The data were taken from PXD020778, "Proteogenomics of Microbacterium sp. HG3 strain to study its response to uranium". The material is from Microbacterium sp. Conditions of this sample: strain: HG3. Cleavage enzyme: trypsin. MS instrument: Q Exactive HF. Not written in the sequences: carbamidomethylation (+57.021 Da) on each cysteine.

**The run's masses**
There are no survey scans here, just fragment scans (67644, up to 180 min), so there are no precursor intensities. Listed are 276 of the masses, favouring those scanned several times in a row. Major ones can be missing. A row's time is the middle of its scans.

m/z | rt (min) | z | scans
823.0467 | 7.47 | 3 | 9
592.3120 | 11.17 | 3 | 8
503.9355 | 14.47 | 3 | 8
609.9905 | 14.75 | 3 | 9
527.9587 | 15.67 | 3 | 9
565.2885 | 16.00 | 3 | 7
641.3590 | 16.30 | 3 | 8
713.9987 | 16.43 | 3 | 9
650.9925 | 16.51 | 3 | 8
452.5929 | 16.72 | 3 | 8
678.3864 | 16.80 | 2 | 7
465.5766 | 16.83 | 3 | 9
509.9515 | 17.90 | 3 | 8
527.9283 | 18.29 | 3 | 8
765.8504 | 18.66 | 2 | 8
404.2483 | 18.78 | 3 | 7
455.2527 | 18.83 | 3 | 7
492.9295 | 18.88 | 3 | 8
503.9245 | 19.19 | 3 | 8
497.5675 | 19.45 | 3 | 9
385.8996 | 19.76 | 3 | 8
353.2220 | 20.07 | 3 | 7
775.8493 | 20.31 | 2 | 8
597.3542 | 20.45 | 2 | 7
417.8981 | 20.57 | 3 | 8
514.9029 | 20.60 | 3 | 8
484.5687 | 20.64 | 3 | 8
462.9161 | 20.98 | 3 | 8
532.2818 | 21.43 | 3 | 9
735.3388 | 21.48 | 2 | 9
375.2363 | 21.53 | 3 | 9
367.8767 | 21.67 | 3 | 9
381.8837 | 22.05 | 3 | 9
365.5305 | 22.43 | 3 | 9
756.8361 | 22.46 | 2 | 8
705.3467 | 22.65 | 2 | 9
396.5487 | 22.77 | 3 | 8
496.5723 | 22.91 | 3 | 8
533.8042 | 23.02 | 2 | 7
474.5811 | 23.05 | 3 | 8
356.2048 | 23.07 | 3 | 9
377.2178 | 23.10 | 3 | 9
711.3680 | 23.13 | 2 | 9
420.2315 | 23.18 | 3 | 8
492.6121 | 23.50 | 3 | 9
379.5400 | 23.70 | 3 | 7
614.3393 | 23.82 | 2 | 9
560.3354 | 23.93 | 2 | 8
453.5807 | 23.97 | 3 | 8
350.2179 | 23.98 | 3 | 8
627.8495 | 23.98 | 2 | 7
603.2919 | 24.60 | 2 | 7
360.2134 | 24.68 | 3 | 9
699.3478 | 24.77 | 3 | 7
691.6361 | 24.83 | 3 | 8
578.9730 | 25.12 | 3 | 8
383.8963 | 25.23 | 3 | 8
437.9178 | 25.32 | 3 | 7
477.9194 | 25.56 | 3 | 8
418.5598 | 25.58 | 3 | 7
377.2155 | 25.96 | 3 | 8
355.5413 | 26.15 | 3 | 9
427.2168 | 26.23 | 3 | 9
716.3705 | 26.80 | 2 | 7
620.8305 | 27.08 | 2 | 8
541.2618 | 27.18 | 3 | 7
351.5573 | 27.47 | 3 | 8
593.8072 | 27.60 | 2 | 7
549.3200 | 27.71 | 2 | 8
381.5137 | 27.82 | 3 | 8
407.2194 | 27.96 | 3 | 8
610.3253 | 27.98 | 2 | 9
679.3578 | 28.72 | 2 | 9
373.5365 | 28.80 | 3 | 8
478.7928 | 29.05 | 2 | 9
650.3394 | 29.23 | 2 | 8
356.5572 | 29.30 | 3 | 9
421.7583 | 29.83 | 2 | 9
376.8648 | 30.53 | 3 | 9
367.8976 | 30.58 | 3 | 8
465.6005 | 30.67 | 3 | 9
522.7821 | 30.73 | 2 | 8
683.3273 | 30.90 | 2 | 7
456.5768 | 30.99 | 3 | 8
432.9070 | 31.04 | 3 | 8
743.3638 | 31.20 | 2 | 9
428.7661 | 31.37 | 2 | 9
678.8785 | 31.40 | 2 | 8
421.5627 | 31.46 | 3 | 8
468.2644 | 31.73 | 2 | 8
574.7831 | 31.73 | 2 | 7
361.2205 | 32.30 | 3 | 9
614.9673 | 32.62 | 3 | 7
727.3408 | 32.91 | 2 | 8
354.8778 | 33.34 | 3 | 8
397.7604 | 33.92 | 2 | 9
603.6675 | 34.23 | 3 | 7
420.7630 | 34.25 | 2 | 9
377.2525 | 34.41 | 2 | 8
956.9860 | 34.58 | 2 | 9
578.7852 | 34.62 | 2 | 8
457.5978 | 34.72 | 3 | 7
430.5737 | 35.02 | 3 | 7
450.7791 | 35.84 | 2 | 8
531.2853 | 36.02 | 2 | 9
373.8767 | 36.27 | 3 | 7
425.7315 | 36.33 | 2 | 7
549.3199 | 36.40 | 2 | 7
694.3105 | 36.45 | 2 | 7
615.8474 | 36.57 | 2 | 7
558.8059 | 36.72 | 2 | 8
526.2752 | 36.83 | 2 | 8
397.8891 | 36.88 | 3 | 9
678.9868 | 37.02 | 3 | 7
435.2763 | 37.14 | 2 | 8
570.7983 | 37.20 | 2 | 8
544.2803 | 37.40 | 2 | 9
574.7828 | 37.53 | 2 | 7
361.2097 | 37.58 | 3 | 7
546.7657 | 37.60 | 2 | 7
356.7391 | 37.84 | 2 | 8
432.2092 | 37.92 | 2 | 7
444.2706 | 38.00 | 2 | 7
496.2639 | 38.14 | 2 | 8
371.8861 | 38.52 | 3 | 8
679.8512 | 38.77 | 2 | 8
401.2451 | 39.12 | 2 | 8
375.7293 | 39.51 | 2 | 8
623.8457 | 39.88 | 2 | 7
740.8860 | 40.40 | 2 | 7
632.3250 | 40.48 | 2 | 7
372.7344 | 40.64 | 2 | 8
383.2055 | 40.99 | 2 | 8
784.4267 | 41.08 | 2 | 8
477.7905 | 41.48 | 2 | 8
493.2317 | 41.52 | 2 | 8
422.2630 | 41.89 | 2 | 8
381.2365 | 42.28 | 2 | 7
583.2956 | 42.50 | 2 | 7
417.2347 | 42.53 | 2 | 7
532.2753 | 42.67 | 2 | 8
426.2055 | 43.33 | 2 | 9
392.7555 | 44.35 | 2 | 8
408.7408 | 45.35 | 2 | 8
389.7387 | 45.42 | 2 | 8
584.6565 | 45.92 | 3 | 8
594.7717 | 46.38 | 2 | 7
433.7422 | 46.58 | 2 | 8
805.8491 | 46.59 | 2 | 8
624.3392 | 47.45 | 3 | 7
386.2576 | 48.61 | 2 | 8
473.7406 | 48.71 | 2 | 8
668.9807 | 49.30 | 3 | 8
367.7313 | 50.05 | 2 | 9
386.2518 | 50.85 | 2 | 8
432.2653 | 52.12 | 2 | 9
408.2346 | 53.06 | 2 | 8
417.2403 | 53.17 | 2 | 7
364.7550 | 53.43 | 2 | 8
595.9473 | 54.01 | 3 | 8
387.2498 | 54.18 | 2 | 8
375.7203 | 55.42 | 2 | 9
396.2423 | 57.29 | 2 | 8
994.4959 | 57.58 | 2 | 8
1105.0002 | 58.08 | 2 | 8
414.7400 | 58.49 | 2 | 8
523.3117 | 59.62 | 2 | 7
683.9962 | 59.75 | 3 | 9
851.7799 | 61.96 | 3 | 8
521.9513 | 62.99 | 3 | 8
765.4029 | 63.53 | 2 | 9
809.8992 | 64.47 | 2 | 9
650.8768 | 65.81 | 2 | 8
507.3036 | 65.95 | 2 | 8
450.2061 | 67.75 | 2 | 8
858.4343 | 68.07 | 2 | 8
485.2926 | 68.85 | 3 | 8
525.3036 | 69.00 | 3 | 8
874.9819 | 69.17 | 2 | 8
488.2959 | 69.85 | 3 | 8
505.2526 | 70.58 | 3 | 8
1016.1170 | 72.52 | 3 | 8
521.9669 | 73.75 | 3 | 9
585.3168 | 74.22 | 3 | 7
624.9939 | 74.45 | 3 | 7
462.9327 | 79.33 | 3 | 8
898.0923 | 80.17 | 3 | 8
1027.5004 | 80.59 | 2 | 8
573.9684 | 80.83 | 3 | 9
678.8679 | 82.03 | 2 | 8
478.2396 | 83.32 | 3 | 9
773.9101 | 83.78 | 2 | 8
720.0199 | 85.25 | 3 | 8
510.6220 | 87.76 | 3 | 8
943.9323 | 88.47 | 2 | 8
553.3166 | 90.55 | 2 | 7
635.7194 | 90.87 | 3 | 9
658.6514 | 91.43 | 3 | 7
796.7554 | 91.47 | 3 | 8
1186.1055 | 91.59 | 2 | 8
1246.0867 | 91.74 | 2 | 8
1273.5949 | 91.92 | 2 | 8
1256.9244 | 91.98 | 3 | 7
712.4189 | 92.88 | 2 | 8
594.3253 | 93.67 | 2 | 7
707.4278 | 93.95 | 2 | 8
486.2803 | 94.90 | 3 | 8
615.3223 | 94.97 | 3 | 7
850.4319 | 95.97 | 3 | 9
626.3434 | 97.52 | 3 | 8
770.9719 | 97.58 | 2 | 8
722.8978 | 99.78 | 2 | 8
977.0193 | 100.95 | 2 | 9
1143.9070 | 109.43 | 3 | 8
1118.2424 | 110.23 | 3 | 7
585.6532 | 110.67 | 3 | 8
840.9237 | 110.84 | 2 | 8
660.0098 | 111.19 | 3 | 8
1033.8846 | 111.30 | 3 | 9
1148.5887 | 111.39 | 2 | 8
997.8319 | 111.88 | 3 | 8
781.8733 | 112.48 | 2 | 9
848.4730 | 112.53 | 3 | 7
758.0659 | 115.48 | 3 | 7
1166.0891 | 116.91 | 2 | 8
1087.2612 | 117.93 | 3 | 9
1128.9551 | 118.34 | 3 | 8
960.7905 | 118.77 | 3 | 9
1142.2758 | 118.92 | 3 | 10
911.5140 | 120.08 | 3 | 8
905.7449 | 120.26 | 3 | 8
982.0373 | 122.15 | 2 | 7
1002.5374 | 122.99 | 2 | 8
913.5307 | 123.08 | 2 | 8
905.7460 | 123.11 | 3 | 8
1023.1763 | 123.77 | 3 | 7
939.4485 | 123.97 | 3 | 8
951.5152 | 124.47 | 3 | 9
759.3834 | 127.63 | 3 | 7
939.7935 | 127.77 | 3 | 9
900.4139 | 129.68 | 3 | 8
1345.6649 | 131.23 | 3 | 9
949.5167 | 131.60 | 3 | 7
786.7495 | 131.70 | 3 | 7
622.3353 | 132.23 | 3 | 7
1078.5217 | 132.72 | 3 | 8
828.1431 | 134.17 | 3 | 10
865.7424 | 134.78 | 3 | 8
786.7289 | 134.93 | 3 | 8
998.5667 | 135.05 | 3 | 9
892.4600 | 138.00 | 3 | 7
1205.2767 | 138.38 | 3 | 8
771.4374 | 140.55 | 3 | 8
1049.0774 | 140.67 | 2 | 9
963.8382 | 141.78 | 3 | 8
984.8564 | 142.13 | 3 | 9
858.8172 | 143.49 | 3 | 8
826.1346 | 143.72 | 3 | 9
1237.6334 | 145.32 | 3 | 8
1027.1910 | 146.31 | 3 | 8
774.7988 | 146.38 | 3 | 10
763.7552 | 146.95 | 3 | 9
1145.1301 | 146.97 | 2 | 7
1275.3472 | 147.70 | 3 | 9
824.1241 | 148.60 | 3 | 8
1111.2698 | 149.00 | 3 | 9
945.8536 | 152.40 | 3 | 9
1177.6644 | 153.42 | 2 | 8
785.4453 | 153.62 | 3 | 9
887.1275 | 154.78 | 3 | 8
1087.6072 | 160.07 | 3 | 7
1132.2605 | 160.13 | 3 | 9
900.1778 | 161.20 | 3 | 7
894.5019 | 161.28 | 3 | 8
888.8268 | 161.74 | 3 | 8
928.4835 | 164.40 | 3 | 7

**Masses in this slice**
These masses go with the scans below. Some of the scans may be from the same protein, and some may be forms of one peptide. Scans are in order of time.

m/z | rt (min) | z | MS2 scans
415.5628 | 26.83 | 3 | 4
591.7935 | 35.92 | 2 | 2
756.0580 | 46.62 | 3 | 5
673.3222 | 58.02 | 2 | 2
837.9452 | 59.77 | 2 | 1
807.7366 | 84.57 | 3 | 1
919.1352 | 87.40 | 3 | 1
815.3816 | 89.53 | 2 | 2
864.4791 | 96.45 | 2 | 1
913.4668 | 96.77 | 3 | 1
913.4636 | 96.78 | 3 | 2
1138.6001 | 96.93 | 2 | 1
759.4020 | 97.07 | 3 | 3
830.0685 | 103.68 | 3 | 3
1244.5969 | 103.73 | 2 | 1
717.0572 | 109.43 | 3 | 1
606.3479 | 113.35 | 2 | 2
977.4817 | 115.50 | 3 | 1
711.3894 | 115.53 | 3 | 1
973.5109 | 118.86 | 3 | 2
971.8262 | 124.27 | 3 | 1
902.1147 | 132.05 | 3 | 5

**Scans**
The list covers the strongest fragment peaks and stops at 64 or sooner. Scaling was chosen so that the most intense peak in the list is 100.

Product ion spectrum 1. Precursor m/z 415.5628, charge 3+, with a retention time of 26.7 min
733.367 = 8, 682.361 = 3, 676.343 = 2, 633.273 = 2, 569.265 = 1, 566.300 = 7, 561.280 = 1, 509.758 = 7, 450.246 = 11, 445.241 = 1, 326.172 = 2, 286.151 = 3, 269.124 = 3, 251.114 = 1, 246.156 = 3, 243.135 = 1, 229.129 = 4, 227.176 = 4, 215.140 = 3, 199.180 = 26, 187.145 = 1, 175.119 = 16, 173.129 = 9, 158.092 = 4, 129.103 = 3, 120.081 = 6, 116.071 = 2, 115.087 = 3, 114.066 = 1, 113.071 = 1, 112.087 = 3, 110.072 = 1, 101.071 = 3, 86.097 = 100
What it could be: {"LLERGPEGFAR": "99%"}
Peak assignments:
733.367 = 8 "y7+", 682.361 = 3 "?", 676.343 = 2 "y6+", 633.273 = 2 "?", 569.265 = 1 "?", 566.300 = 7 "y10++", 561.280 = 1 "y5-H2O+", 509.758 = 7 "y9++", 450.246 = 11 "y4+", 445.241 = 1 "y8++", 326.172 = 2 "?", 286.151 = 3 "int(ER)", 269.124 = 3 "?", 251.114 = 1 "?", 246.156 = 3 "y2+", 243.135 = 1 "int(LE)", 229.129 = 4 "y2-NH3+", 227.176 = 4 "b2+", 215.140 = 3 "int(LE-CO)", 199.180 = 26 "a2+", 187.145 = 1 "?", 175.119 = 16 "y1+", 173.129 = 9 "?", 158.092 = 4 "y1-NH3+", 129.103 = 3 "?", 120.081 = 6 "immonium F", 116.071 = 2 "?", 115.087 = 3 "?", 114.066 = 1 "?", 113.071 = 1 "?", 112.087 = 3 "immonium R-NH3", 110.072 = 1 "?", 101.071 = 3 "?", 86.097 = 100 "immonium L/I"

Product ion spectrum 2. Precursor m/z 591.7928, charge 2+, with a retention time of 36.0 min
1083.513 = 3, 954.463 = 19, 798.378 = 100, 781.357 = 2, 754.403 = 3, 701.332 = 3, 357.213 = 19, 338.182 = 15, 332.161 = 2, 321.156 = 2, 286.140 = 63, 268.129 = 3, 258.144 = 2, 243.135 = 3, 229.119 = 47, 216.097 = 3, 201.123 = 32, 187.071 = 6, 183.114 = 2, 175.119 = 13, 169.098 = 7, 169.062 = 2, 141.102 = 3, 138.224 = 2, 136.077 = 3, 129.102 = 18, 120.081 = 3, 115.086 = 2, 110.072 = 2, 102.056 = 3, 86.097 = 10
What it could be: {"VEGVPAYEYR": "99%"}
From: Methyltransferase (MLI01_01800, A0A4Y4B0F7, Microbacterium maritypicum)
Peak assignments:
1083.513 = 3 "y9+", 954.463 = 19 "y8+", 798.378 = 100 "y6+", 781.357 = 2 "y6-NH3+", 754.403 = 3 "?", 701.332 = 3 "y5+", 357.213 = 19 "?", 338.182 = 15 "y2+", 332.161 = 2 "int(PAY)", 321.156 = 2 "y2-NH3+", 286.140 = 63 "b3+", 268.129 = 3 "b3-H2O+", 258.144 = 2 "a3+", 243.135 = 3 "?", 229.119 = 47 "b2+", 216.097 = 3 "?", 201.123 = 32 "a2+", 187.071 = 6 "int(EG)", 183.114 = 2 "?", 175.119 = 13 "y1+", 169.098 = 7 "int(PA)", 169.062 = 2 "int(EG-H2O)", 141.102 = 3 "int(PA-CO)", 138.224 = 2 "?", 136.077 = 3 "immonium Y", 129.102 = 18 "?", 120.081 = 3 "?", 115.086 = 2 "?", 110.072 = 2 "?", 102.056 = 3 "immonium E", 86.097 = 10 "?"

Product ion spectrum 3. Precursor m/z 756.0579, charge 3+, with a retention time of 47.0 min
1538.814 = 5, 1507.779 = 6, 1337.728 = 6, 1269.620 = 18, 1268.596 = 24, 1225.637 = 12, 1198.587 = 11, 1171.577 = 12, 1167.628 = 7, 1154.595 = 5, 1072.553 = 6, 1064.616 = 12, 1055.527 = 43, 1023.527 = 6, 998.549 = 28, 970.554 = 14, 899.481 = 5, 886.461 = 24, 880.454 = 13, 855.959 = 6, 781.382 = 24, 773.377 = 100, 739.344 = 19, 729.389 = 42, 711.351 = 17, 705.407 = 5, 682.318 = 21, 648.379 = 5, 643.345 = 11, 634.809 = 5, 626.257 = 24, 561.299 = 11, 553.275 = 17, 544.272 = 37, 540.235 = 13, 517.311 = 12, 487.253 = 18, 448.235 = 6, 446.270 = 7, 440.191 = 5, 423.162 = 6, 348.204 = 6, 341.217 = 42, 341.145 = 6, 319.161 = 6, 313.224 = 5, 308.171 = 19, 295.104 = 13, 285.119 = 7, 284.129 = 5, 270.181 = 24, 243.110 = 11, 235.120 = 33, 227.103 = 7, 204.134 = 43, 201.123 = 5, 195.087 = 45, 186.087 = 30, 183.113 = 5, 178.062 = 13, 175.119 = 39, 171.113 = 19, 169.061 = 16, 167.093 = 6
What it could be: {"GHILNLGHGVPPETDPDQLTR": "99%"}
Peak assignments:
1538.814 = 5 "?", 1507.779 = 6 "?", 1337.728 = 6 "?", 1269.620 = 18 "?", 1268.596 = 24 "y11+", 1225.637 = 12 "?", 1198.587 = 11 "?", 1171.577 = 12 "y10+", 1167.628 = 7 "?", 1154.595 = 5 "?", 1072.553 = 6 "?", 1064.616 = 12 "?", 1055.527 = 43 "?", 1023.527 = 6 "?", 998.549 = 28 "b10+", 970.554 = 14 "a10+", 899.481 = 5 "b9+", 886.461 = 24 "?", 880.454 = 13 "?", 855.959 = 6 "?", 781.382 = 24 "y14++", 773.377 = 100 "?", 739.344 = 19 "?", 729.389 = 42 "y6+", 711.351 = 17 "?", 705.407 = 5 "b7+", 682.318 = 21 "?", 648.379 = 5 "b6+", 643.345 = 11 "?", 634.809 = 5 "y11++", 626.257 = 24 "?", 561.299 = 11 "?", 553.275 = 17 "?", 544.272 = 37 "?", 540.235 = 13 "?", 517.311 = 12 "y4+", 487.253 = 18 "?", 448.235 = 6 "?", 446.270 = 7 "?", 440.191 = 5 "?", 423.162 = 6 "?", 348.204 = 6 "?", 341.217 = 42 "int(ILN)", 341.145 = 6 "int(PDQ)", 319.161 = 6 "?", 313.224 = 5 "?", 308.171 = 19 "b3+", 295.104 = 13 "?", 285.119 = 7 "?", 284.129 = 5 "?", 270.181 = 24 "?", 243.110 = 11 "?", 235.120 = 33 "?", 227.103 = 7 "?", 204.134 = 43 "?", 201.123 = 5 "?", 195.087 = 45 "b2+", 186.087 = 30 "?", 183.113 = 5 "?", 178.062 = 13 "?", 175.119 = 39 "y1+", 171.113 = 19 "?", 169.061 = 16 "?", 167.093 = 6 "a2+"
Apparently also in the isolation window: ANGSQVTVGVRPEDITVGPADGK, charge 3, m/z 756.39; its peaks: b2+ 186.087, y2+ 204.134, b3+ 243.110, y3+ 319.161, y5+ 487.253, y6+ 544.272, y12+ 1198.587

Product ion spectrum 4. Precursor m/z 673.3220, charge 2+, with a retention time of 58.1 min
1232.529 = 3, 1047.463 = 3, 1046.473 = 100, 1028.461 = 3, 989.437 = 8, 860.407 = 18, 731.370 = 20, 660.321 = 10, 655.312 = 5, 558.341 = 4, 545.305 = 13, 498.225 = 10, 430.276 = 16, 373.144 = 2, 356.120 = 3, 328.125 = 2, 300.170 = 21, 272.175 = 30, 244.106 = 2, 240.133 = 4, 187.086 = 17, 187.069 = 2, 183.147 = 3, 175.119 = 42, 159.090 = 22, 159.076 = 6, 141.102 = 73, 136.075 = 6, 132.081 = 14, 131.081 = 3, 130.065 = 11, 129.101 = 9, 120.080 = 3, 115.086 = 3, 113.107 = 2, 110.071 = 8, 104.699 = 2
What it could be: {"LWGEEADDALAR": "99%"}
From: Methyltransferase (MLI01_01800, A0A4Y4B0F7, Microbacterium maritypicum)
Peak assignments:
1232.529 = 3 "?", 1047.463 = 3 "?", 1046.473 = 100 "y10+", 1028.461 = 3 "y10-H2O+", 989.437 = 8 "y9+", 860.407 = 18 "y8+", 731.370 = 20 "y7+", 660.321 = 10 "y6+", 655.312 = 5 "?", 558.341 = 4 "?", 545.305 = 13 "y5+", 498.225 = 10 "?", 430.276 = 16 "y4+", 373.144 = 2 "?", 356.120 = 3 "?", 328.125 = 2 "?", 300.170 = 21 "b2+", 272.175 = 30 "a2+", 244.106 = 2 "int(WG)", 240.133 = 4 "?", 187.086 = 17 "?", 187.069 = 2 "?", 183.147 = 3 "?", 175.119 = 42 "y1+", 159.090 = 22 "immonium W", 159.076 = 6 "?", 141.102 = 73 "?", 136.075 = 6 "?", 132.081 = 14 "?", 131.081 = 3 "?", 130.065 = 11 "?", 129.101 = 9 "?", 120.080 = 3 "?", 115.086 = 3 "?", 113.107 = 2 "?", 110.071 = 8 "?", 104.699 = 2 "?"

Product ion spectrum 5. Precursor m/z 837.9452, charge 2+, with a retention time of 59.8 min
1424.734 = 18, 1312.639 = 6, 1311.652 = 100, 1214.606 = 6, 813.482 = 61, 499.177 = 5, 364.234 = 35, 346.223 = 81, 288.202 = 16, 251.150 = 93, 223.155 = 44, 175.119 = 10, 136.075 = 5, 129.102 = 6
What it could be: {"HLLPGNDDPSVIELR": "90%"}
From: Methyltransferase (MLI01_01800, A0A4Y4B0F7, Microbacterium maritypicum)
Peak assignments:
1424.734 = 18 "y13+", 1312.639 = 6 "?", 1311.652 = 100 "y12+", 1214.606 = 6 "y11+", 813.482 = 61 "y7+", 499.177 = 5 "int(PGNDD)", 364.234 = 35 "b3+", 346.223 = 81 "b3-H2O+", 288.202 = 16 "y2+", 251.150 = 93 "b2+", 223.155 = 44 "a2+", 175.119 = 10 "y1+", 136.075 = 5 "?", 129.102 = 6 "?"

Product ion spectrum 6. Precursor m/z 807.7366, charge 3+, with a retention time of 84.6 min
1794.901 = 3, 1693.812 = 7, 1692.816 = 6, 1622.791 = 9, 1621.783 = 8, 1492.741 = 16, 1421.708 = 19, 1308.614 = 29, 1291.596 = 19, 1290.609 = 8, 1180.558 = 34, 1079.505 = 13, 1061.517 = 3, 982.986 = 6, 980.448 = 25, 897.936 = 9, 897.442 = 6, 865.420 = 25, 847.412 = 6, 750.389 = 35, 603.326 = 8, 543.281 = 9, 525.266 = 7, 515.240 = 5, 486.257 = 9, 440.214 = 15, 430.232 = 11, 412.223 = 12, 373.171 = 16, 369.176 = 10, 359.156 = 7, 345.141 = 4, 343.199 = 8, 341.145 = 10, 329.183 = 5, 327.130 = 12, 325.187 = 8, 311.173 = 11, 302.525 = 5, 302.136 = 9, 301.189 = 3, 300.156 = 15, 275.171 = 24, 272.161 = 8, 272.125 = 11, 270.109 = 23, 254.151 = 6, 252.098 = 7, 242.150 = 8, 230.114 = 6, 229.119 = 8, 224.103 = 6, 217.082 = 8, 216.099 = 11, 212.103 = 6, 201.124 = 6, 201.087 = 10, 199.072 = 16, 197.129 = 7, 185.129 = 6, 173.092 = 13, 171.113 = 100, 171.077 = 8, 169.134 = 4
What it could be: {"AVESAGLTAEAIQTVDDFGRDGAK": "99%"}
Peak assignments:
1794.901 = 3 "?", 1693.812 = 7 "y16+ 13C", 1692.816 = 6 "y16+", 1622.791 = 9 "y15+ 13C", 1621.783 = 8 "y15+", 1492.741 = 16 "y14+", 1421.708 = 19 "y13+", 1308.614 = 29 "y12+", 1291.596 = 19 "y12-NH3+", 1290.609 = 8 "y12-H2O+", 1180.558 = 34 "y11+", 1079.505 = 13 "y10+", 1061.517 = 3 "y21++", 982.986 = 6 "?", 980.448 = 25 "y9+", 897.936 = 9 "y17++ 13C", 897.442 = 6 "y17++", 865.420 = 25 "y8+", 847.412 = 6 "y8-H2O+", 750.389 = 35 "y7+", 603.326 = 8 "y6+", 543.281 = 9 "?", 525.266 = 7 "?", 515.240 = 5 "b6+", 486.257 = 9 "?", 440.214 = 15 "b5-H2O+", 430.232 = 11 "?", 412.223 = 12 "?", 373.171 = 16 "y4-NH3+", 369.176 = 10 "b4-H2O+", 359.156 = 7 "?", 345.141 = 4 "int(ESAG)", 343.199 = 8 "int(IQT)", 341.145 = 10 "?", 329.183 = 5 "int(QTV)", 327.130 = 12 "?", 325.187 = 8 "int(IQT-H2O)", 311.173 = 11 "int(QTV-H2O)", 302.525 = 5 "?", 302.136 = 9 "int(TAE)", 301.189 = 3 "?", 300.156 = 15 "b3+", 275.171 = 24 "y3+", 272.161 = 8 "a3+", 272.125 = 11 "int(AEA)", 270.109 = 23 "?", 254.151 = 6 "?", 252.098 = 7 "?", 242.150 = 8 "int(IQ)", 230.114 = 6 "int(QT)", 229.119 = 8 "int(VE)", 224.103 = 6 "?", 217.082 = 8 "int(ES)", 216.099 = 11 "int(SAG)", 212.103 = 6 "int(QT-H2O)", 201.124 = 6 "y2-NH3+", 201.087 = 10 "int(AE)", 199.072 = 16 "int(ES-H2O)", 197.129 = 7 "?", 185.129 = 6 "int(AI)", 173.092 = 13 "int(TA)", 171.113 = 100 "b2+", 171.077 = 8 "?", 169.134 = 4 "?"

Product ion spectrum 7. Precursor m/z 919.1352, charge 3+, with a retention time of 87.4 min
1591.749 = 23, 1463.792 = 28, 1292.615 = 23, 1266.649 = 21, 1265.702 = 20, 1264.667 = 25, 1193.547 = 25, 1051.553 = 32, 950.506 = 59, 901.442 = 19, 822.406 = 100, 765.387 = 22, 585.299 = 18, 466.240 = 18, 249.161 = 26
What it could be: {"RDVVDTQSYEVALDLTKGAEVFGSR": "90%"}
Peak assignments:
1591.749 = 23 "b14+", 1463.792 = 28 "y14+", 1292.615 = 23 "b11+", 1266.649 = 21 "?", 1265.702 = 20 "?", 1264.667 = 25 "?", 1193.547 = 25 "b10+", 1051.553 = 32 "y10+", 950.506 = 59 "y9+", 901.442 = 19 "b8+", 822.406 = 100 "y8+", 765.387 = 22 "y7+", 585.299 = 18 "b5+", 466.240 = 18 "y4+", 249.161 = 26 "?"

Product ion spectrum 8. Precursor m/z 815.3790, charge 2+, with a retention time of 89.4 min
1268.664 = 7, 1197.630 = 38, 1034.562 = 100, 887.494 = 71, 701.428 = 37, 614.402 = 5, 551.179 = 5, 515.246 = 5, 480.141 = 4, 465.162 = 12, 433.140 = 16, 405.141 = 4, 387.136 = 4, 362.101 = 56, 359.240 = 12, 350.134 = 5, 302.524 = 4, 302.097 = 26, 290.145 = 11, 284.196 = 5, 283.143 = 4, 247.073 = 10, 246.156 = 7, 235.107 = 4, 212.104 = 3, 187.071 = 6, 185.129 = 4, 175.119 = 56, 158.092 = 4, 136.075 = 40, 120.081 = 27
What it could be: {"MDDAYFADSAALLAR": "90%"}
Peak assignments:
1268.664 = 7 "y12+", 1197.630 = 38 "y11+", 1034.562 = 100 "y10+", 887.494 = 71 "y9+", 701.428 = 37 "y7+", 614.402 = 5 "y6+", 551.179 = 5 "?", 515.246 = 5 "?", 480.141 = 4 "?", 465.162 = 12 "int(DDAY)", 433.140 = 16 "b4+", 405.141 = 4 "a4+", 387.136 = 4 "?", 362.101 = 56 "b3+", 359.240 = 12 "y3+", 350.134 = 5 "int(DAY)", 302.524 = 4 "?", 302.097 = 26 "int(DDA)", 290.145 = 11 "?", 284.196 = 5 "?", 283.143 = 4 "?", 247.073 = 10 "b2+", 246.156 = 7 "y2+", 235.107 = 4 "int(AY)", 212.104 = 3 "?", 187.071 = 6 "int(DA)", 185.129 = 4 "int(AL)", 175.119 = 56 "y1+", 158.092 = 4 "y1-NH3+", 136.075 = 40 "immonium Y", 120.081 = 27 "immonium F"

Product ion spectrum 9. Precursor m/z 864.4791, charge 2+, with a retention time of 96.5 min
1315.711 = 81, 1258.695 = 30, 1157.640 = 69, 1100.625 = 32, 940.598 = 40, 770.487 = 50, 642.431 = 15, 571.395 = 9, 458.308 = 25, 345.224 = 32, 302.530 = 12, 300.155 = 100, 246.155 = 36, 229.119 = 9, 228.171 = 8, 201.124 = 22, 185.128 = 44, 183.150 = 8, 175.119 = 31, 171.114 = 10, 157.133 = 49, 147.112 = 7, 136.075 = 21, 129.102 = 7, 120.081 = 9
What it could be: {"ALDLGTGCGIQALLVAR": "99%"}
From: Methyltransferase (MLI01_01800, A0A4Y4B0F7, Microbacterium maritypicum)
Peak assignments:
1315.711 = 81 "y13+", 1258.695 = 30 "y12+", 1157.640 = 69 "y11+", 1100.625 = 32 "y10+", 940.598 = 40 "y9+", 770.487 = 50 "y7+", 642.431 = 15 "y6+", 571.395 = 9 "y5+", 458.308 = 25 "y4+", 345.224 = 32 "y3+", 302.530 = 12 "?", 300.155 = 100 "b3+", 246.155 = 36 "y2+", 229.119 = 9 "int(LD)", 228.171 = 8 "?", 201.124 = 22 "int(LD-CO)", 185.128 = 44 "b2+", 183.150 = 8 "?", 175.119 = 31 "y1+", 171.114 = 10 "int(LG)", 157.133 = 49 "a2+", 147.112 = 7 "?", 136.075 = 21 "?", 129.102 = 7 "?", 120.081 = 9 "?"

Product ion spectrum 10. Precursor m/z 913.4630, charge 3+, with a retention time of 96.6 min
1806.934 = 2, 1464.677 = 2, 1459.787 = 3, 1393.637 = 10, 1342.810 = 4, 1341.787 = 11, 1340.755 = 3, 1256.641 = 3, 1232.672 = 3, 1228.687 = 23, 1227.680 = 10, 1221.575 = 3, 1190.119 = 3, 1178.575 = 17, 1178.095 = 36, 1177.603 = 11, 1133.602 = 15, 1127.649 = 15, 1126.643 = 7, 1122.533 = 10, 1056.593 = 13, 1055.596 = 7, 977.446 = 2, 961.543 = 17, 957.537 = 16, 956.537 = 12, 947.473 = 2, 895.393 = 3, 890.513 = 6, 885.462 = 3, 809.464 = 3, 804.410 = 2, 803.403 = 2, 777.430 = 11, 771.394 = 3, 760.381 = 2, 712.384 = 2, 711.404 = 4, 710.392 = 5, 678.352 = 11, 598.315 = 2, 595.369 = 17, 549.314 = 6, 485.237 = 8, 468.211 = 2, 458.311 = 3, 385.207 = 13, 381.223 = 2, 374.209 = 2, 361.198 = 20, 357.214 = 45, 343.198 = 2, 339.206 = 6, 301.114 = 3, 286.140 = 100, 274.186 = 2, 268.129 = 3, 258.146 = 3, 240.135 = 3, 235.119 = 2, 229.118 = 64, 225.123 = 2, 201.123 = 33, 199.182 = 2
What it could be: {"VEGVPAYEYRDGGLVGDALVEQFVR": "99%"}
From: Methyltransferase (MLI01_01800, A0A4Y4B0F7, Microbacterium maritypicum)
Peak assignments:
1806.934 = 2 "?", 1464.677 = 2 "?", 1459.787 = 3 "y14+", 1393.637 = 10 "b13+", 1342.810 = 4 "?", 1341.787 = 11 "?", 1340.755 = 3 "?", 1256.641 = 3 "?", 1232.672 = 3 "y11+", 1228.687 = 23 "?", 1227.680 = 10 "?", 1221.575 = 3 "?", 1190.119 = 3 "?", 1178.575 = 17 "?", 1178.095 = 36 "?", 1177.603 = 11 "y21++", 1133.602 = 15 "y10+", 1127.649 = 15 "?", 1126.643 = 7 "?", 1122.533 = 10 "?", 1056.593 = 13 "?", 1055.596 = 7 "?", 977.446 = 2 "?", 961.543 = 17 "y8+", 957.537 = 16 "?", 956.537 = 12 "?", 947.473 = 2 "?", 895.393 = 3 "?", 890.513 = 6 "y7+", 885.462 = 3 "?", 809.464 = 3 "?", 804.410 = 2 "?", 803.403 = 2 "b15++", 777.430 = 11 "y6+", 771.394 = 3 "?", 760.381 = 2 "?", 712.384 = 2 "?", 711.404 = 4 "?", 710.392 = 5 "?", 678.352 = 11 "y5+", 598.315 = 2 "?", 595.369 = 17 "?", 549.314 = 6 "y4+", 485.237 = 8 "?", 468.211 = 2 "?", 458.311 = 3 "?", 385.207 = 13 "b4+", 381.223 = 2 "?", 374.209 = 2 "?", 361.198 = 20 "?", 357.214 = 45 "a4+", 343.198 = 2 "?", 339.206 = 6 "?", 301.114 = 3 "?", 286.140 = 100 "b3+", 274.186 = 2 "y2+", 268.129 = 3 "b3-H2O+", 258.146 = 3 "a3+", 240.135 = 3 "?", 235.119 = 2 "?", 229.118 = 64 "b2+", 225.123 = 2 "?", 201.123 = 33 "a2+", 199.182 = 2 "?"
Apparently also in the isolation window: AIGDQLTAVFVDHGLLR, charge 2, m/z 913.00; its peaks: y4+ 458.311, b5+ 485.237, y5+ 595.369, y6+ 710.392, y7+ 809.464, y8+ 956.537, y9+ 1055.596, y10+ 1126.643, y11+ 1227.680

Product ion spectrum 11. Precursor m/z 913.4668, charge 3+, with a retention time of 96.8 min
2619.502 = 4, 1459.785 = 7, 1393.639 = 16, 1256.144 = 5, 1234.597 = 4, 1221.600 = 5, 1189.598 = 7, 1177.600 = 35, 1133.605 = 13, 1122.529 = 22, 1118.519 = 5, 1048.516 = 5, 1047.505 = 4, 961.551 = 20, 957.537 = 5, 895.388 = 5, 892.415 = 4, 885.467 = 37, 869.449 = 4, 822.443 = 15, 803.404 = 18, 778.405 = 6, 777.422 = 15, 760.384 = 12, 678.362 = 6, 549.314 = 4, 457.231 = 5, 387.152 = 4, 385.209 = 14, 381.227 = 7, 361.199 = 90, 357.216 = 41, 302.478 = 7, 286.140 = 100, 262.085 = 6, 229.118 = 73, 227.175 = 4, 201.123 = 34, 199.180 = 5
Same precursor as scan 10 and at about the same time. Recurring here: that scan's b15++, y4+, y5+, y6+, y8+, y10+, y14+ and y21++.
What it could be: {"VEGVPAYEYRDGGLVGDALVEQFVR": "90%"}
From: Methyltransferase (MLI01_01800, A0A4Y4B0F7, Microbacterium maritypicum)
Peak assignments:
2619.502 = 4 "?", 1459.785 = 7 "y14+", 1393.639 = 16 "b13+", 1256.144 = 5 "?", 1234.597 = 4 "?", 1221.600 = 5 "?", 1189.598 = 7 "?", 1177.600 = 35 "y21++", 1133.605 = 13 "y10+", 1122.529 = 22 "?", 1118.519 = 5 "?", 1048.516 = 5 "?", 1047.505 = 4 "?", 961.551 = 20 "y8+", 957.537 = 5 "?", 895.388 = 5 "?", 892.415 = 4 "?", 885.467 = 37 "?", 869.449 = 4 "?", 822.443 = 15 "?", 803.404 = 18 "b15++", 778.405 = 6 "?", 777.422 = 15 "y6+", 760.384 = 12 "y6-NH3+", 678.362 = 6 "y5+", 549.314 = 4 "y4+", 457.231 = 5 "?", 387.152 = 4 "?", 385.209 = 14 "b4+", 381.227 = 7 "?", 361.199 = 90 "?", 357.216 = 41 "a4+", 302.478 = 7 "?", 286.140 = 100 "b3+", 262.085 = 6 "?", 229.118 = 73 "b2+", 227.175 = 4 "?", 201.123 = 34 "a2+", 199.180 = 5 "?"

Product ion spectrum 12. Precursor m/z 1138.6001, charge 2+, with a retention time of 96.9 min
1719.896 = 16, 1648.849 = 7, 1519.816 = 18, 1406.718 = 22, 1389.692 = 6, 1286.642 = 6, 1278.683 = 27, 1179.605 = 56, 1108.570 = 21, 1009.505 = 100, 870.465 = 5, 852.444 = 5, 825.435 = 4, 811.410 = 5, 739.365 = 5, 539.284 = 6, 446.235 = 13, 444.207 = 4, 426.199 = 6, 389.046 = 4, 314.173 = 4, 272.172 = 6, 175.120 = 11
What it could be: {"GTGDLLAELQVAVPTHLDEAAR": "99%"}
Peak assignments:
1719.896 = 16 "y16+", 1648.849 = 7 "y15+", 1519.816 = 18 "y14+", 1406.718 = 22 "y13+", 1389.692 = 6 "y13-NH3+", 1286.642 = 6 "?", 1278.683 = 27 "y12+", 1179.605 = 56 "y11+", 1108.570 = 21 "y10+", 1009.505 = 100 "y9+", 870.465 = 5 "b9+", 852.444 = 5 "b9-H2O+", 825.435 = 4 "?", 811.410 = 5 "y7+", 739.365 = 5 "b8-H2O+", 539.284 = 6 "b6-H2O+", 446.235 = 13 "y4+", 444.207 = 4 "b5+", 426.199 = 6 "b5-H2O+", 389.046 = 4 "?", 314.173 = 4 "?", 272.172 = 6 "?", 175.120 = 11 "y1+"

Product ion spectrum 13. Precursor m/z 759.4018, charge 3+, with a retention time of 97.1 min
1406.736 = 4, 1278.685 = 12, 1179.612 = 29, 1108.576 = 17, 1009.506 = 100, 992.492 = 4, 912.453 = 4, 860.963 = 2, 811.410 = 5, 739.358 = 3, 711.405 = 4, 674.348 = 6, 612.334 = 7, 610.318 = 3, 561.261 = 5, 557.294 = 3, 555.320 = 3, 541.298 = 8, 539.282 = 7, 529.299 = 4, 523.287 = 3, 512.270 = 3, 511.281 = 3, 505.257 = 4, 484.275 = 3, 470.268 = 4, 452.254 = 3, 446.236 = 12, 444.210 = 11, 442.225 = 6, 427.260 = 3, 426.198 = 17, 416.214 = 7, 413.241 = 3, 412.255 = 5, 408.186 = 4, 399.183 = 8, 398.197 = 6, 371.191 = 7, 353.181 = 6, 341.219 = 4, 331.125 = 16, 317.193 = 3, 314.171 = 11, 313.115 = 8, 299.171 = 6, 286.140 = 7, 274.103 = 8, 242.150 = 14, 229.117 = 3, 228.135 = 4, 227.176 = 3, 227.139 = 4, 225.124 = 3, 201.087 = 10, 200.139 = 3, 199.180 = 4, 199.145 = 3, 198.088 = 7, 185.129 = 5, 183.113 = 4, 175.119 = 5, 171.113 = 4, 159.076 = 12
Same neutral mass as scan 12, at another charge and at about the same time. Recurring here: that scan's y1+, y4+, y7+, y9+, y10+, y11+, y12+ and y13+.
What it could be: {"GTGDLLAELQVAVPTHLDEAAR": "99%"}
Peak assignments:
1406.736 = 4 "y13+", 1278.685 = 12 "y12+", 1179.612 = 29 "y11+", 1108.576 = 17 "y10+", 1009.506 = 100 "y9+", 992.492 = 4 "?", 912.453 = 4 "y8+", 860.963 = 2 "?", 811.410 = 5 "y7+", 739.358 = 3 "b8-H2O+", 711.405 = 4 "?", 674.348 = 6 "y6+", 612.334 = 7 "?", 610.318 = 3 "b7-H2O+", 561.261 = 5 "y5+", 557.294 = 3 "b6+", 555.320 = 3 "?", 541.298 = 8 "?", 539.282 = 7 "b6-H2O+", 529.299 = 4 "a6+", 523.287 = 3 "?", 512.270 = 3 "?", 511.281 = 3 "?", 505.257 = 4 "y9++", 484.275 = 3 "?", 470.268 = 4 "?", 452.254 = 3 "?", 446.236 = 12 "y4+", 444.210 = 11 "b5+", 442.225 = 6 "?", 427.260 = 3 "?", 426.198 = 17 "b5-H2O+", 416.214 = 7 "a5+", 413.241 = 3 "int(DLLA)", 412.255 = 5 "int(LQVA)", 408.186 = 4 "?", 399.183 = 8 "?", 398.197 = 6 "?", 371.191 = 7 "int(ELQ)", 353.181 = 6 "int(ELQ-H2O)", 341.219 = 4 "int(LQV)", 331.125 = 16 "b4+", 317.193 = 3 "y3+", 314.171 = 11 "int(LAE)", 313.115 = 8 "b4-H2O+", 299.171 = 6 "int(QVA)", 286.140 = 7 "int(GDL)", 274.103 = 8 "int(TGD)", 242.150 = 14 "int(LQ)", 229.117 = 3 "int(DL)", 228.135 = 4 "int(QV)", 227.176 = 3 "int(LL)", 227.139 = 4 "?", 225.124 = 3 "?", 201.087 = 10 "int(AE)", 200.139 = 3 "int(QV-CO)", 199.180 = 4 "int(LL-CO)", 199.145 = 3 "?", 198.088 = 7 "b3-H2O+", 185.129 = 5 "int(LA)", 183.113 = 4 "?", 175.119 = 5 "y1+", 171.113 = 4 "int(VA)", 159.076 = 12 "b2+"

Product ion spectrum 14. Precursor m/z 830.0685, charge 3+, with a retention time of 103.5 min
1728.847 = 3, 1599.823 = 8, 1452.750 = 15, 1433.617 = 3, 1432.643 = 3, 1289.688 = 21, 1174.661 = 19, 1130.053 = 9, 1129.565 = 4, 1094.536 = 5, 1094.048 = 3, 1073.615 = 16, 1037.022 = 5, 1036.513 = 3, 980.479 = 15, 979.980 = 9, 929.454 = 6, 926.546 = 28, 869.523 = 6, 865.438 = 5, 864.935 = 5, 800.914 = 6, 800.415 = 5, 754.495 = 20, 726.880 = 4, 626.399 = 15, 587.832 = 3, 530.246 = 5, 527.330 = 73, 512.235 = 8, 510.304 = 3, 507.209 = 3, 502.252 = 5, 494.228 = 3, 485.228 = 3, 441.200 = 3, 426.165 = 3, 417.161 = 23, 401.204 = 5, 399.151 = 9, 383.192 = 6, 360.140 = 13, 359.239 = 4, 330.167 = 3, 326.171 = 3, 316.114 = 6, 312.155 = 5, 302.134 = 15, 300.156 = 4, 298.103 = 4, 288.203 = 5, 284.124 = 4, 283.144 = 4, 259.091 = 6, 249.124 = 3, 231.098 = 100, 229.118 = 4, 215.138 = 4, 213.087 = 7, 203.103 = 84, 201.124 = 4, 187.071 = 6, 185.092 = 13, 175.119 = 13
What it could be: {"TEADLTEEFYDTFGDKVPAALR": "99%"}
Peak assignments:
1728.847 = 3 "y15+", 1599.823 = 8 "y14+", 1452.750 = 15 "y13+", 1433.617 = 3 "?", 1432.643 = 3 "?", 1289.688 = 21 "y12+", 1174.661 = 19 "y11+", 1130.053 = 9 "?", 1129.565 = 4 "y20++", 1094.536 = 5 "?", 1094.048 = 3 "y19++", 1073.615 = 16 "y10+", 1037.022 = 5 "y18++ 13C", 1036.513 = 3 "y18++", 980.479 = 15 "y17++ 13C", 979.980 = 9 "y17++", 929.454 = 6 "y16++", 926.546 = 28 "y9+", 869.523 = 6 "y8+", 865.438 = 5 "y15++ 13C", 864.935 = 5 "y15++", 800.914 = 6 "y14++ 13C", 800.415 = 5 "y14++", 754.495 = 20 "y7+", 726.880 = 4 "y13++", 626.399 = 15 "y6+", 587.832 = 3 "y11++", 530.246 = 5 "b5+", 527.330 = 73 "y5+", 512.235 = 8 "b5-H2O+", 510.304 = 3 "y5-NH3+", 507.209 = 3 "int(TEEF)", 502.252 = 5 "a5+", 494.228 = 3 "?", 485.228 = 3 "?", 441.200 = 3 "?", 426.165 = 3 "int(FYD)", 417.161 = 23 "b4+", 401.204 = 5 "int(ADLT)", 399.151 = 9 "b4-H2O+", 383.192 = 6 "?", 360.140 = 13 "int(TEE)", 359.239 = 4 "y3+", 330.167 = 3 "int(DLT)", 326.171 = 3 "?", 316.114 = 6 "int(EAD)", 312.155 = 5 "int(DLT-H2O)", 302.134 = 15 "b3+", 300.156 = 4 "int(ADL)", 298.103 = 4 "int(EAD-H2O)", 288.203 = 5 "y2+", 284.124 = 4 "b3-H2O+", 283.144 = 4 "?", 259.091 = 6 "int(EE)", 249.124 = 3 "int(TF)", 231.098 = 100 "b2+", 229.118 = 4 "int(DL)", 215.138 = 4 "int(LT)", 213.087 = 7 "b2-H2O+", 203.103 = 84 "a2+", 201.124 = 4 "int(DL-CO)", 187.071 = 6 "int(AD)", 185.092 = 13 "?", 175.119 = 13 "y1+"

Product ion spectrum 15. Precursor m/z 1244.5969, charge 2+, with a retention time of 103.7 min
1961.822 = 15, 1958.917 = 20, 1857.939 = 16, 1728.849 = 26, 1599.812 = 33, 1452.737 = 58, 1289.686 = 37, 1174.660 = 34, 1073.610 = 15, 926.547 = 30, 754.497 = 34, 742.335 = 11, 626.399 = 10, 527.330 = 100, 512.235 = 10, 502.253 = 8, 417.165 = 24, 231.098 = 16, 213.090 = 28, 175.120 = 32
Same neutral mass as scan 14, at another charge and at about the same time. Shared peaks include that scan's y7+, y9+, y10+, y11+, y12+, y13+, y14+ and y15+.
What it could be: {"TEADLTEEFYDTFGDKVPAALR": "99%"}
Peak assignments:
1961.822 = 15 "?", 1958.917 = 20 "y17+", 1857.939 = 16 "?", 1728.849 = 26 "y15+", 1599.812 = 33 "y14+", 1452.737 = 58 "y13+", 1289.686 = 37 "y12+", 1174.660 = 34 "y11+", 1073.610 = 15 "y10+", 926.547 = 30 "y9+", 754.497 = 34 "y7+", 742.335 = 11 "b7-H2O+", 626.399 = 10 "y6+", 527.330 = 100 "y5+", 512.235 = 10 "b5-H2O+", 502.253 = 8 "?", 417.165 = 24 "b4+", 231.098 = 16 "b2+", 213.090 = 28 "b2-H2O+", 175.120 = 32 "y1+"

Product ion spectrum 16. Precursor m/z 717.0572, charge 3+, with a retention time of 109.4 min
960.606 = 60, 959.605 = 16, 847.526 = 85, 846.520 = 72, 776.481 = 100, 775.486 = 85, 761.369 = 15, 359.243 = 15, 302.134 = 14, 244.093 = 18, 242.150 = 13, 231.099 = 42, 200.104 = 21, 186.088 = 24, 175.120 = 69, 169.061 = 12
What it could be: {"QIM(+15.99)QGSVTEAQLAGFLVALR picked at isotope +1": "90%"}
Peak assignments:
960.606 = 60 "y9+ 13C", 959.605 = 16 "y9+", 847.526 = 85 "y8+ 13C", 846.520 = 72 "y8+", 776.481 = 100 "?", 775.486 = 85 "y7+", 761.369 = 15 "?", 359.243 = 15 "y3+", 302.134 = 14 "int(TEA)", 244.093 = 18 "?", 242.150 = 13 "b2+", 231.099 = 42 "int(TE)", 200.104 = 21 "int(AQ)", 186.088 = 24 "int(QG)", 175.120 = 69 "y1+", 169.061 = 12 "?"

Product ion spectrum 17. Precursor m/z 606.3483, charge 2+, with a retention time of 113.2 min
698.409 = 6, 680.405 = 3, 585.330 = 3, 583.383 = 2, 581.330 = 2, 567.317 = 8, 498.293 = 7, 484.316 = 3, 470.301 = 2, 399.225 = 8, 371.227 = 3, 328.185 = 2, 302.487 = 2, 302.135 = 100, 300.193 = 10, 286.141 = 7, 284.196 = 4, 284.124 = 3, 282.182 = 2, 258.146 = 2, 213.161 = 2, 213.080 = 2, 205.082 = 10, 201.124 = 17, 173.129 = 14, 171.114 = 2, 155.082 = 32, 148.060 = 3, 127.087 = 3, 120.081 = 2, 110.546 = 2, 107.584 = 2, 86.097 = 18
What it could be: {"SLVLDGILVPGE": "99%"}
From: Methyltransferase (MLI01_01800, A0A4Y4B0F7, Microbacterium maritypicum)
Peak assignments:
698.409 = 6 "b7+", 680.405 = 3 "b7-H2O+", 585.330 = 3 "b6+", 583.383 = 2 "?", 581.330 = 2 "?", 567.317 = 8 "b6-H2O+", 498.293 = 7 "?", 484.316 = 3 "?", 470.301 = 2 "?", 399.225 = 8 "int(LDGI)", 371.227 = 3 "?", 328.185 = 2 "int(VLD)", 302.487 = 2 "?", 302.135 = 100 "y3+", 300.193 = 10 "b3+", 286.141 = 7 "int(LDG)", 284.196 = 4 "int(GIL)", 284.124 = 3 "y3-H2O+", 282.182 = 2 "b3-H2O+", 258.146 = 2 "?", 213.161 = 2 "int(LV)", 213.080 = 2 "?", 205.082 = 10 "y2+", 201.124 = 17 "b2+", 173.129 = 14 "a2+", 171.114 = 2 "int(GI)", 155.082 = 32 "int(PG)", 148.060 = 3 "y1+", 127.087 = 3 "int(PG-CO)", 120.081 = 2 "?", 110.546 = 2 "?", 107.584 = 2 "?", 86.097 = 18 "immonium L/I"

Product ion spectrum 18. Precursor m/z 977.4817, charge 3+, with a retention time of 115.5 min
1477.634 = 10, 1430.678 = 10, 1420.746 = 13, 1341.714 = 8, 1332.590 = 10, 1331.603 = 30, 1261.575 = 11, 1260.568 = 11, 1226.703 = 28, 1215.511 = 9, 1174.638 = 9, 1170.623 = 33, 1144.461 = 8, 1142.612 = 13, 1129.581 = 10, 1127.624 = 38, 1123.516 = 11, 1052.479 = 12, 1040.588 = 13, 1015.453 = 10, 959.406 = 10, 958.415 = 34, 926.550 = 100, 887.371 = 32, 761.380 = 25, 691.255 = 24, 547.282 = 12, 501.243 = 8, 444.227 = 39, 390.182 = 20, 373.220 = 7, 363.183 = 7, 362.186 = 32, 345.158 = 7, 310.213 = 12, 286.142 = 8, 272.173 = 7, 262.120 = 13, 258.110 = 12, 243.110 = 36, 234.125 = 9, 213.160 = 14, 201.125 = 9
What it could be: {"HGSM(+15.99)FDPVAGEAFDLIVSNPPFVITPR picked at isotope +1": "90%"}
From: a variant or close relative of Methyltransferase (MLI01_01800, A0A4Y4B0F7, Microbacterium maritypicum)
Peak assignments:
1477.634 = 10 "b14+", 1430.678 = 10 "?", 1420.746 = 13 "?", 1341.714 = 8 "?", 1332.590 = 10 "?", 1331.603 = 30 "?", 1261.575 = 11 "?", 1260.568 = 11 "?", 1226.703 = 28 "y11+", 1215.511 = 9 "b12+", 1174.638 = 9 "?", 1170.623 = 33 "?", 1144.461 = 8 "b11+", 1142.612 = 13 "?", 1129.581 = 10 "?", 1127.624 = 38 "y10+", 1123.516 = 11 "?", 1052.479 = 12 "?", 1040.588 = 13 "y9+", 1015.453 = 10 "?", 959.406 = 10 "?", 958.415 = 34 "b9+", 926.550 = 100 "y8+", 887.371 = 32 "b8+", 761.380 = 25 "?", 691.255 = 24 "b6+", 547.282 = 12 "?", 501.243 = 8 "?", 444.227 = 39 "?", 390.182 = 20 "?", 373.220 = 7 "y3+", 363.183 = 7 "?", 362.186 = 32 "?", 345.158 = 7 "?", 310.213 = 12 "?", 286.142 = 8 "?", 272.173 = 7 "y2+", 262.120 = 13 "?", 258.110 = 12 "int(AGE)", 243.110 = 36 "?", 234.125 = 9 "?", 213.160 = 14 "int(IV)", 201.125 = 9 "?"

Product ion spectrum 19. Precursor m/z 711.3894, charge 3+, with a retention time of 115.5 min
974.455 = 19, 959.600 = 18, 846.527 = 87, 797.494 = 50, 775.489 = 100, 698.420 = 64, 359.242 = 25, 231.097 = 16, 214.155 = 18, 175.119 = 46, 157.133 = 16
What it could be: {"QIMQGSVTEAQLAGFLVALR": "90%"}
Peak assignments:
974.455 = 19 "b9+", 959.600 = 18 "y9+", 846.527 = 87 "y8+", 797.494 = 50 "?", 775.489 = 100 "y7+", 698.420 = 64 "?", 359.242 = 25 "y3+", 231.097 = 16 "int(TE)", 214.155 = 18 "a2+", 175.119 = 46 "y1+", 157.133 = 16 "?"

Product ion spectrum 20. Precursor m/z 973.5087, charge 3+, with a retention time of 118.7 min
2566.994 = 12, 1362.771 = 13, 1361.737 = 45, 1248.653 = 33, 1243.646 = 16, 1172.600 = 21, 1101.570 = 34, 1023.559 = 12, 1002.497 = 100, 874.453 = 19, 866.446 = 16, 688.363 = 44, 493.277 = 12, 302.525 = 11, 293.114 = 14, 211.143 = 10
What it could be: {"TIATTGHGPLDALLWQAAVGAWPLSSER": "90%"}
Peak assignments:
2566.994 = 12 "?", 1362.771 = 13 "?", 1361.737 = 45 "b14+", 1248.653 = 33 "b13+", 1243.646 = 16 "y12+", 1172.600 = 21 "y11+", 1101.570 = 34 "y10+", 1023.559 = 12 "?", 1002.497 = 100 "y9+", 874.453 = 19 "y7+", 866.446 = 16 "?", 688.363 = 44 "y6+", 493.277 = 12 "?", 302.525 = 11 "?", 293.114 = 14 "?", 211.143 = 10 "int(PL)"

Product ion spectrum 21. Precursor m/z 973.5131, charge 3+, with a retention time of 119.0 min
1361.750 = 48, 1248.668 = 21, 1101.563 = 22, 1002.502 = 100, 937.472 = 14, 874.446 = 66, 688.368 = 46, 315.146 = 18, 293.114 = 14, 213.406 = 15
The same precursor as scan 20 and at about the same time. Recurring here: that scan's b13+, b14+, y6+, y7+, y9+ and y10+.
What it could be: {"TIATTGHGPLDALLWQAAVGAWPLSSER": "60%", "other": "40%"}
Peak assignments:
1361.750 = 48 "b14+", 1248.668 = 21 "b13+", 1101.563 = 22 "y10+", 1002.502 = 100 "y9+", 937.472 = 14 "?", 874.446 = 66 "y7+", 688.368 = 46 "y6+", 315.146 = 18 "int(WQ)", 293.114 = 14 "?", 213.406 = 15 "?"

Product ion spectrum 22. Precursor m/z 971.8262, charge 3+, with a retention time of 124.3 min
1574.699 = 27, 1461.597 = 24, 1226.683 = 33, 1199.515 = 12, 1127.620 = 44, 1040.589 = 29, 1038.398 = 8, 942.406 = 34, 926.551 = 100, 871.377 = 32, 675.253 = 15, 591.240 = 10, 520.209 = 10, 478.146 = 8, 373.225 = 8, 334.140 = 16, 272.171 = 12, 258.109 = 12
What it could be: {"HGSMFDPVAGEAFDLIVSNPPFVITPR": "90%"}
From: a variant or close relative of Methyltransferase (MLI01_01800, A0A4Y4B0F7, Microbacterium maritypicum)
Peak assignments:
1574.699 = 27 "b15+", 1461.597 = 24 "b14+", 1226.683 = 33 "y11+", 1199.515 = 12 "b12+", 1127.620 = 44 "y10+", 1040.589 = 29 "y9+", 1038.398 = 8 "?", 942.406 = 34 "b9+", 926.551 = 100 "y8+", 871.377 = 32 "b8+", 675.253 = 15 "b6+", 591.240 = 10 "?", 520.209 = 10 "?", 478.146 = 8 "?", 373.225 = 8 "y3+", 334.140 = 16 "int(AFD)", 272.171 = 12 "y2+", 258.109 = 12 "int(AGE)"

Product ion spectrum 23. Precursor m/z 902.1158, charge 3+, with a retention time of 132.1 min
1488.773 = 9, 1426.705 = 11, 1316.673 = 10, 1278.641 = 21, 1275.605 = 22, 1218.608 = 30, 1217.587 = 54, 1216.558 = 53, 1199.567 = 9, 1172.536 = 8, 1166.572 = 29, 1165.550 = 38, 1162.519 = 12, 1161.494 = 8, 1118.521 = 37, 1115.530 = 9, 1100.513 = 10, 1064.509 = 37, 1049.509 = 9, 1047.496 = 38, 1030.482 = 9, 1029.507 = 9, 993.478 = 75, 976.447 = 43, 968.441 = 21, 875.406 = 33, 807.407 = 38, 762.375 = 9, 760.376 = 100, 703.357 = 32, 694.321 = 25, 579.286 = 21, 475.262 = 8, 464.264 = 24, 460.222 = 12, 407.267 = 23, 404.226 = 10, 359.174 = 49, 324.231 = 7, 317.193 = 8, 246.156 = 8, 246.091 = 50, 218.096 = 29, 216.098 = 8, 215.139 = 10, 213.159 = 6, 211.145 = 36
What it could be: {"DGGTTPRDPAFTPLLTAWLDDFAAR": "99%"}
From: Methyltransferase (MLI01_01800, A0A4Y4B0F7, Microbacterium maritypicum)
Peak assignments:
1488.773 = 9 "y13+", 1426.705 = 11 "b14+", 1316.673 = 10 "?", 1278.641 = 21 "y11+", 1275.605 = 22 "?", 1218.608 = 30 "?", 1217.587 = 54 "?", 1216.558 = 53 "b12+", 1199.567 = 9 "?", 1172.536 = 8 "?", 1166.572 = 29 "?", 1165.550 = 38 "y10+", 1162.519 = 12 "?", 1161.494 = 8 "?", 1118.521 = 37 "?", 1115.530 = 9 "b11+", 1100.513 = 10 "?", 1064.509 = 37 "y9+", 1049.509 = 9 "?", 1047.496 = 38 "y9-NH3+", 1030.482 = 9 "?", 1029.507 = 9 "?", 993.478 = 75 "y8+", 976.447 = 43 "y8-NH3+", 968.441 = 21 "b10+", 875.406 = 33 "?", 807.407 = 38 "y7+", 762.375 = 9 "?", 760.376 = 100 "?", 703.357 = 32 "?", 694.321 = 25 "y6+", 579.286 = 21 "y5+", 475.262 = 8 "?", 464.264 = 24 "y4+", 460.222 = 12 "?", 407.267 = 23 "?", 404.226 = 10 "?", 359.174 = 49 "?", 324.231 = 7 "?", 317.193 = 8 "y3+", 246.156 = 8 "y2+", 246.091 = 50 "?", 218.096 = 29 "?", 216.098 = 8 "int(GGT)", 215.139 = 10 "int(LT)", 213.159 = 6 "?", 211.145 = 36 "int(PL)"
Apparently also in the isolation window: NMITGAAQMDGAILVVAATDGPMAQTR, charge 3, m/z 901.78; its peaks: b2+ 246.091, b3+ 359.174, y3+ 404.226, b4+ 460.222, y4+ 475.262, y6+ 703.357, y7+ 760.376, y8+ 875.406, y11+ 1118.521, b12+ 1161.494, y12+ 1217.587

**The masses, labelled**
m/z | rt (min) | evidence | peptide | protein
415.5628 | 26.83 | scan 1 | LLERGPEGFAR | -
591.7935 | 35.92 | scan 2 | VEGVPAYEYR | Methyltransferase (A0A4Y4B0F7)
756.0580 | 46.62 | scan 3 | GHILNLGHGVPPETDPDQLTR | -
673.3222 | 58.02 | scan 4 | LWGEEADDALAR | Methyltransferase (A0A4Y4B0F7)
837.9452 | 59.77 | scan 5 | HLLPGNDDPSVIELR | Methyltransferase (A0A4Y4B0F7)
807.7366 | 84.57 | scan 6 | AVESAGLTAEAIQTVDDFGRDGAK | -
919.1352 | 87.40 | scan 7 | RDVVDTQSYEVALDLTKGAEVFGSR | -
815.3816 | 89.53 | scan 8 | MDDAYFADSAALLAR | -
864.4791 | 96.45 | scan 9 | ALDLGTGCGIQALLVAR | Methyltransferase (A0A4Y4B0F7)
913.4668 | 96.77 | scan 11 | VEGVPAYEYRDGGLVGDALVEQFVR | Methyltransferase (A0A4Y4B0F7)
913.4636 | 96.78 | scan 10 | VEGVPAYEYRDGGLVGDALVEQFVR | Methyltransferase (A0A4Y4B0F7)
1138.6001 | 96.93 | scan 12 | GTGDLLAELQVAVPTHLDEAAR | -
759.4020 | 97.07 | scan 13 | GTGDLLAELQVAVPTHLDEAAR | -
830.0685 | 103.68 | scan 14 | TEADLTEEFYDTFGDKVPAALR | -
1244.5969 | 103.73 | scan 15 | TEADLTEEFYDTFGDKVPAALR | -
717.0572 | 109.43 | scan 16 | QIM(+15.99)QGSVTEAQLAGFLVALR picked at isotope +1 | -
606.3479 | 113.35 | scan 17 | SLVLDGILVPGE | Methyltransferase (A0A4Y4B0F7)
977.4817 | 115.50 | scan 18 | HGSM(+15.99)FDPVAGEAFDLIVSNPPFVITPR picked at isotope +1 | a variant or close relative of Methyltransferase (A0A4Y4B0F7)
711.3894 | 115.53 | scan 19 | QIMQGSVTEAQLAGFLVALR | -
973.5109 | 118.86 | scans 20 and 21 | TIATTGHGPLDALLWQAAVGAWPLSSER | -
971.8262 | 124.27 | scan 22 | HGSMFDPVAGEAFDLIVSNPPFVITPR | a variant or close relative of Methyltransferase (A0A4Y4B0F7)
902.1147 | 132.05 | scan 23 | DGGTTPRDPAFTPLLTAWLDDFAAR | Methyltransferase (A0A4Y4B0F7)

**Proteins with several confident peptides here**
- Scans 2, 4, 5, 9, 10, 11, 17, 18, 22 and 23: 8 peptides of Methyltransferase (MLI01_01800, A0A4Y4B0F7, Microbacterium maritypicum) or of its close relatives.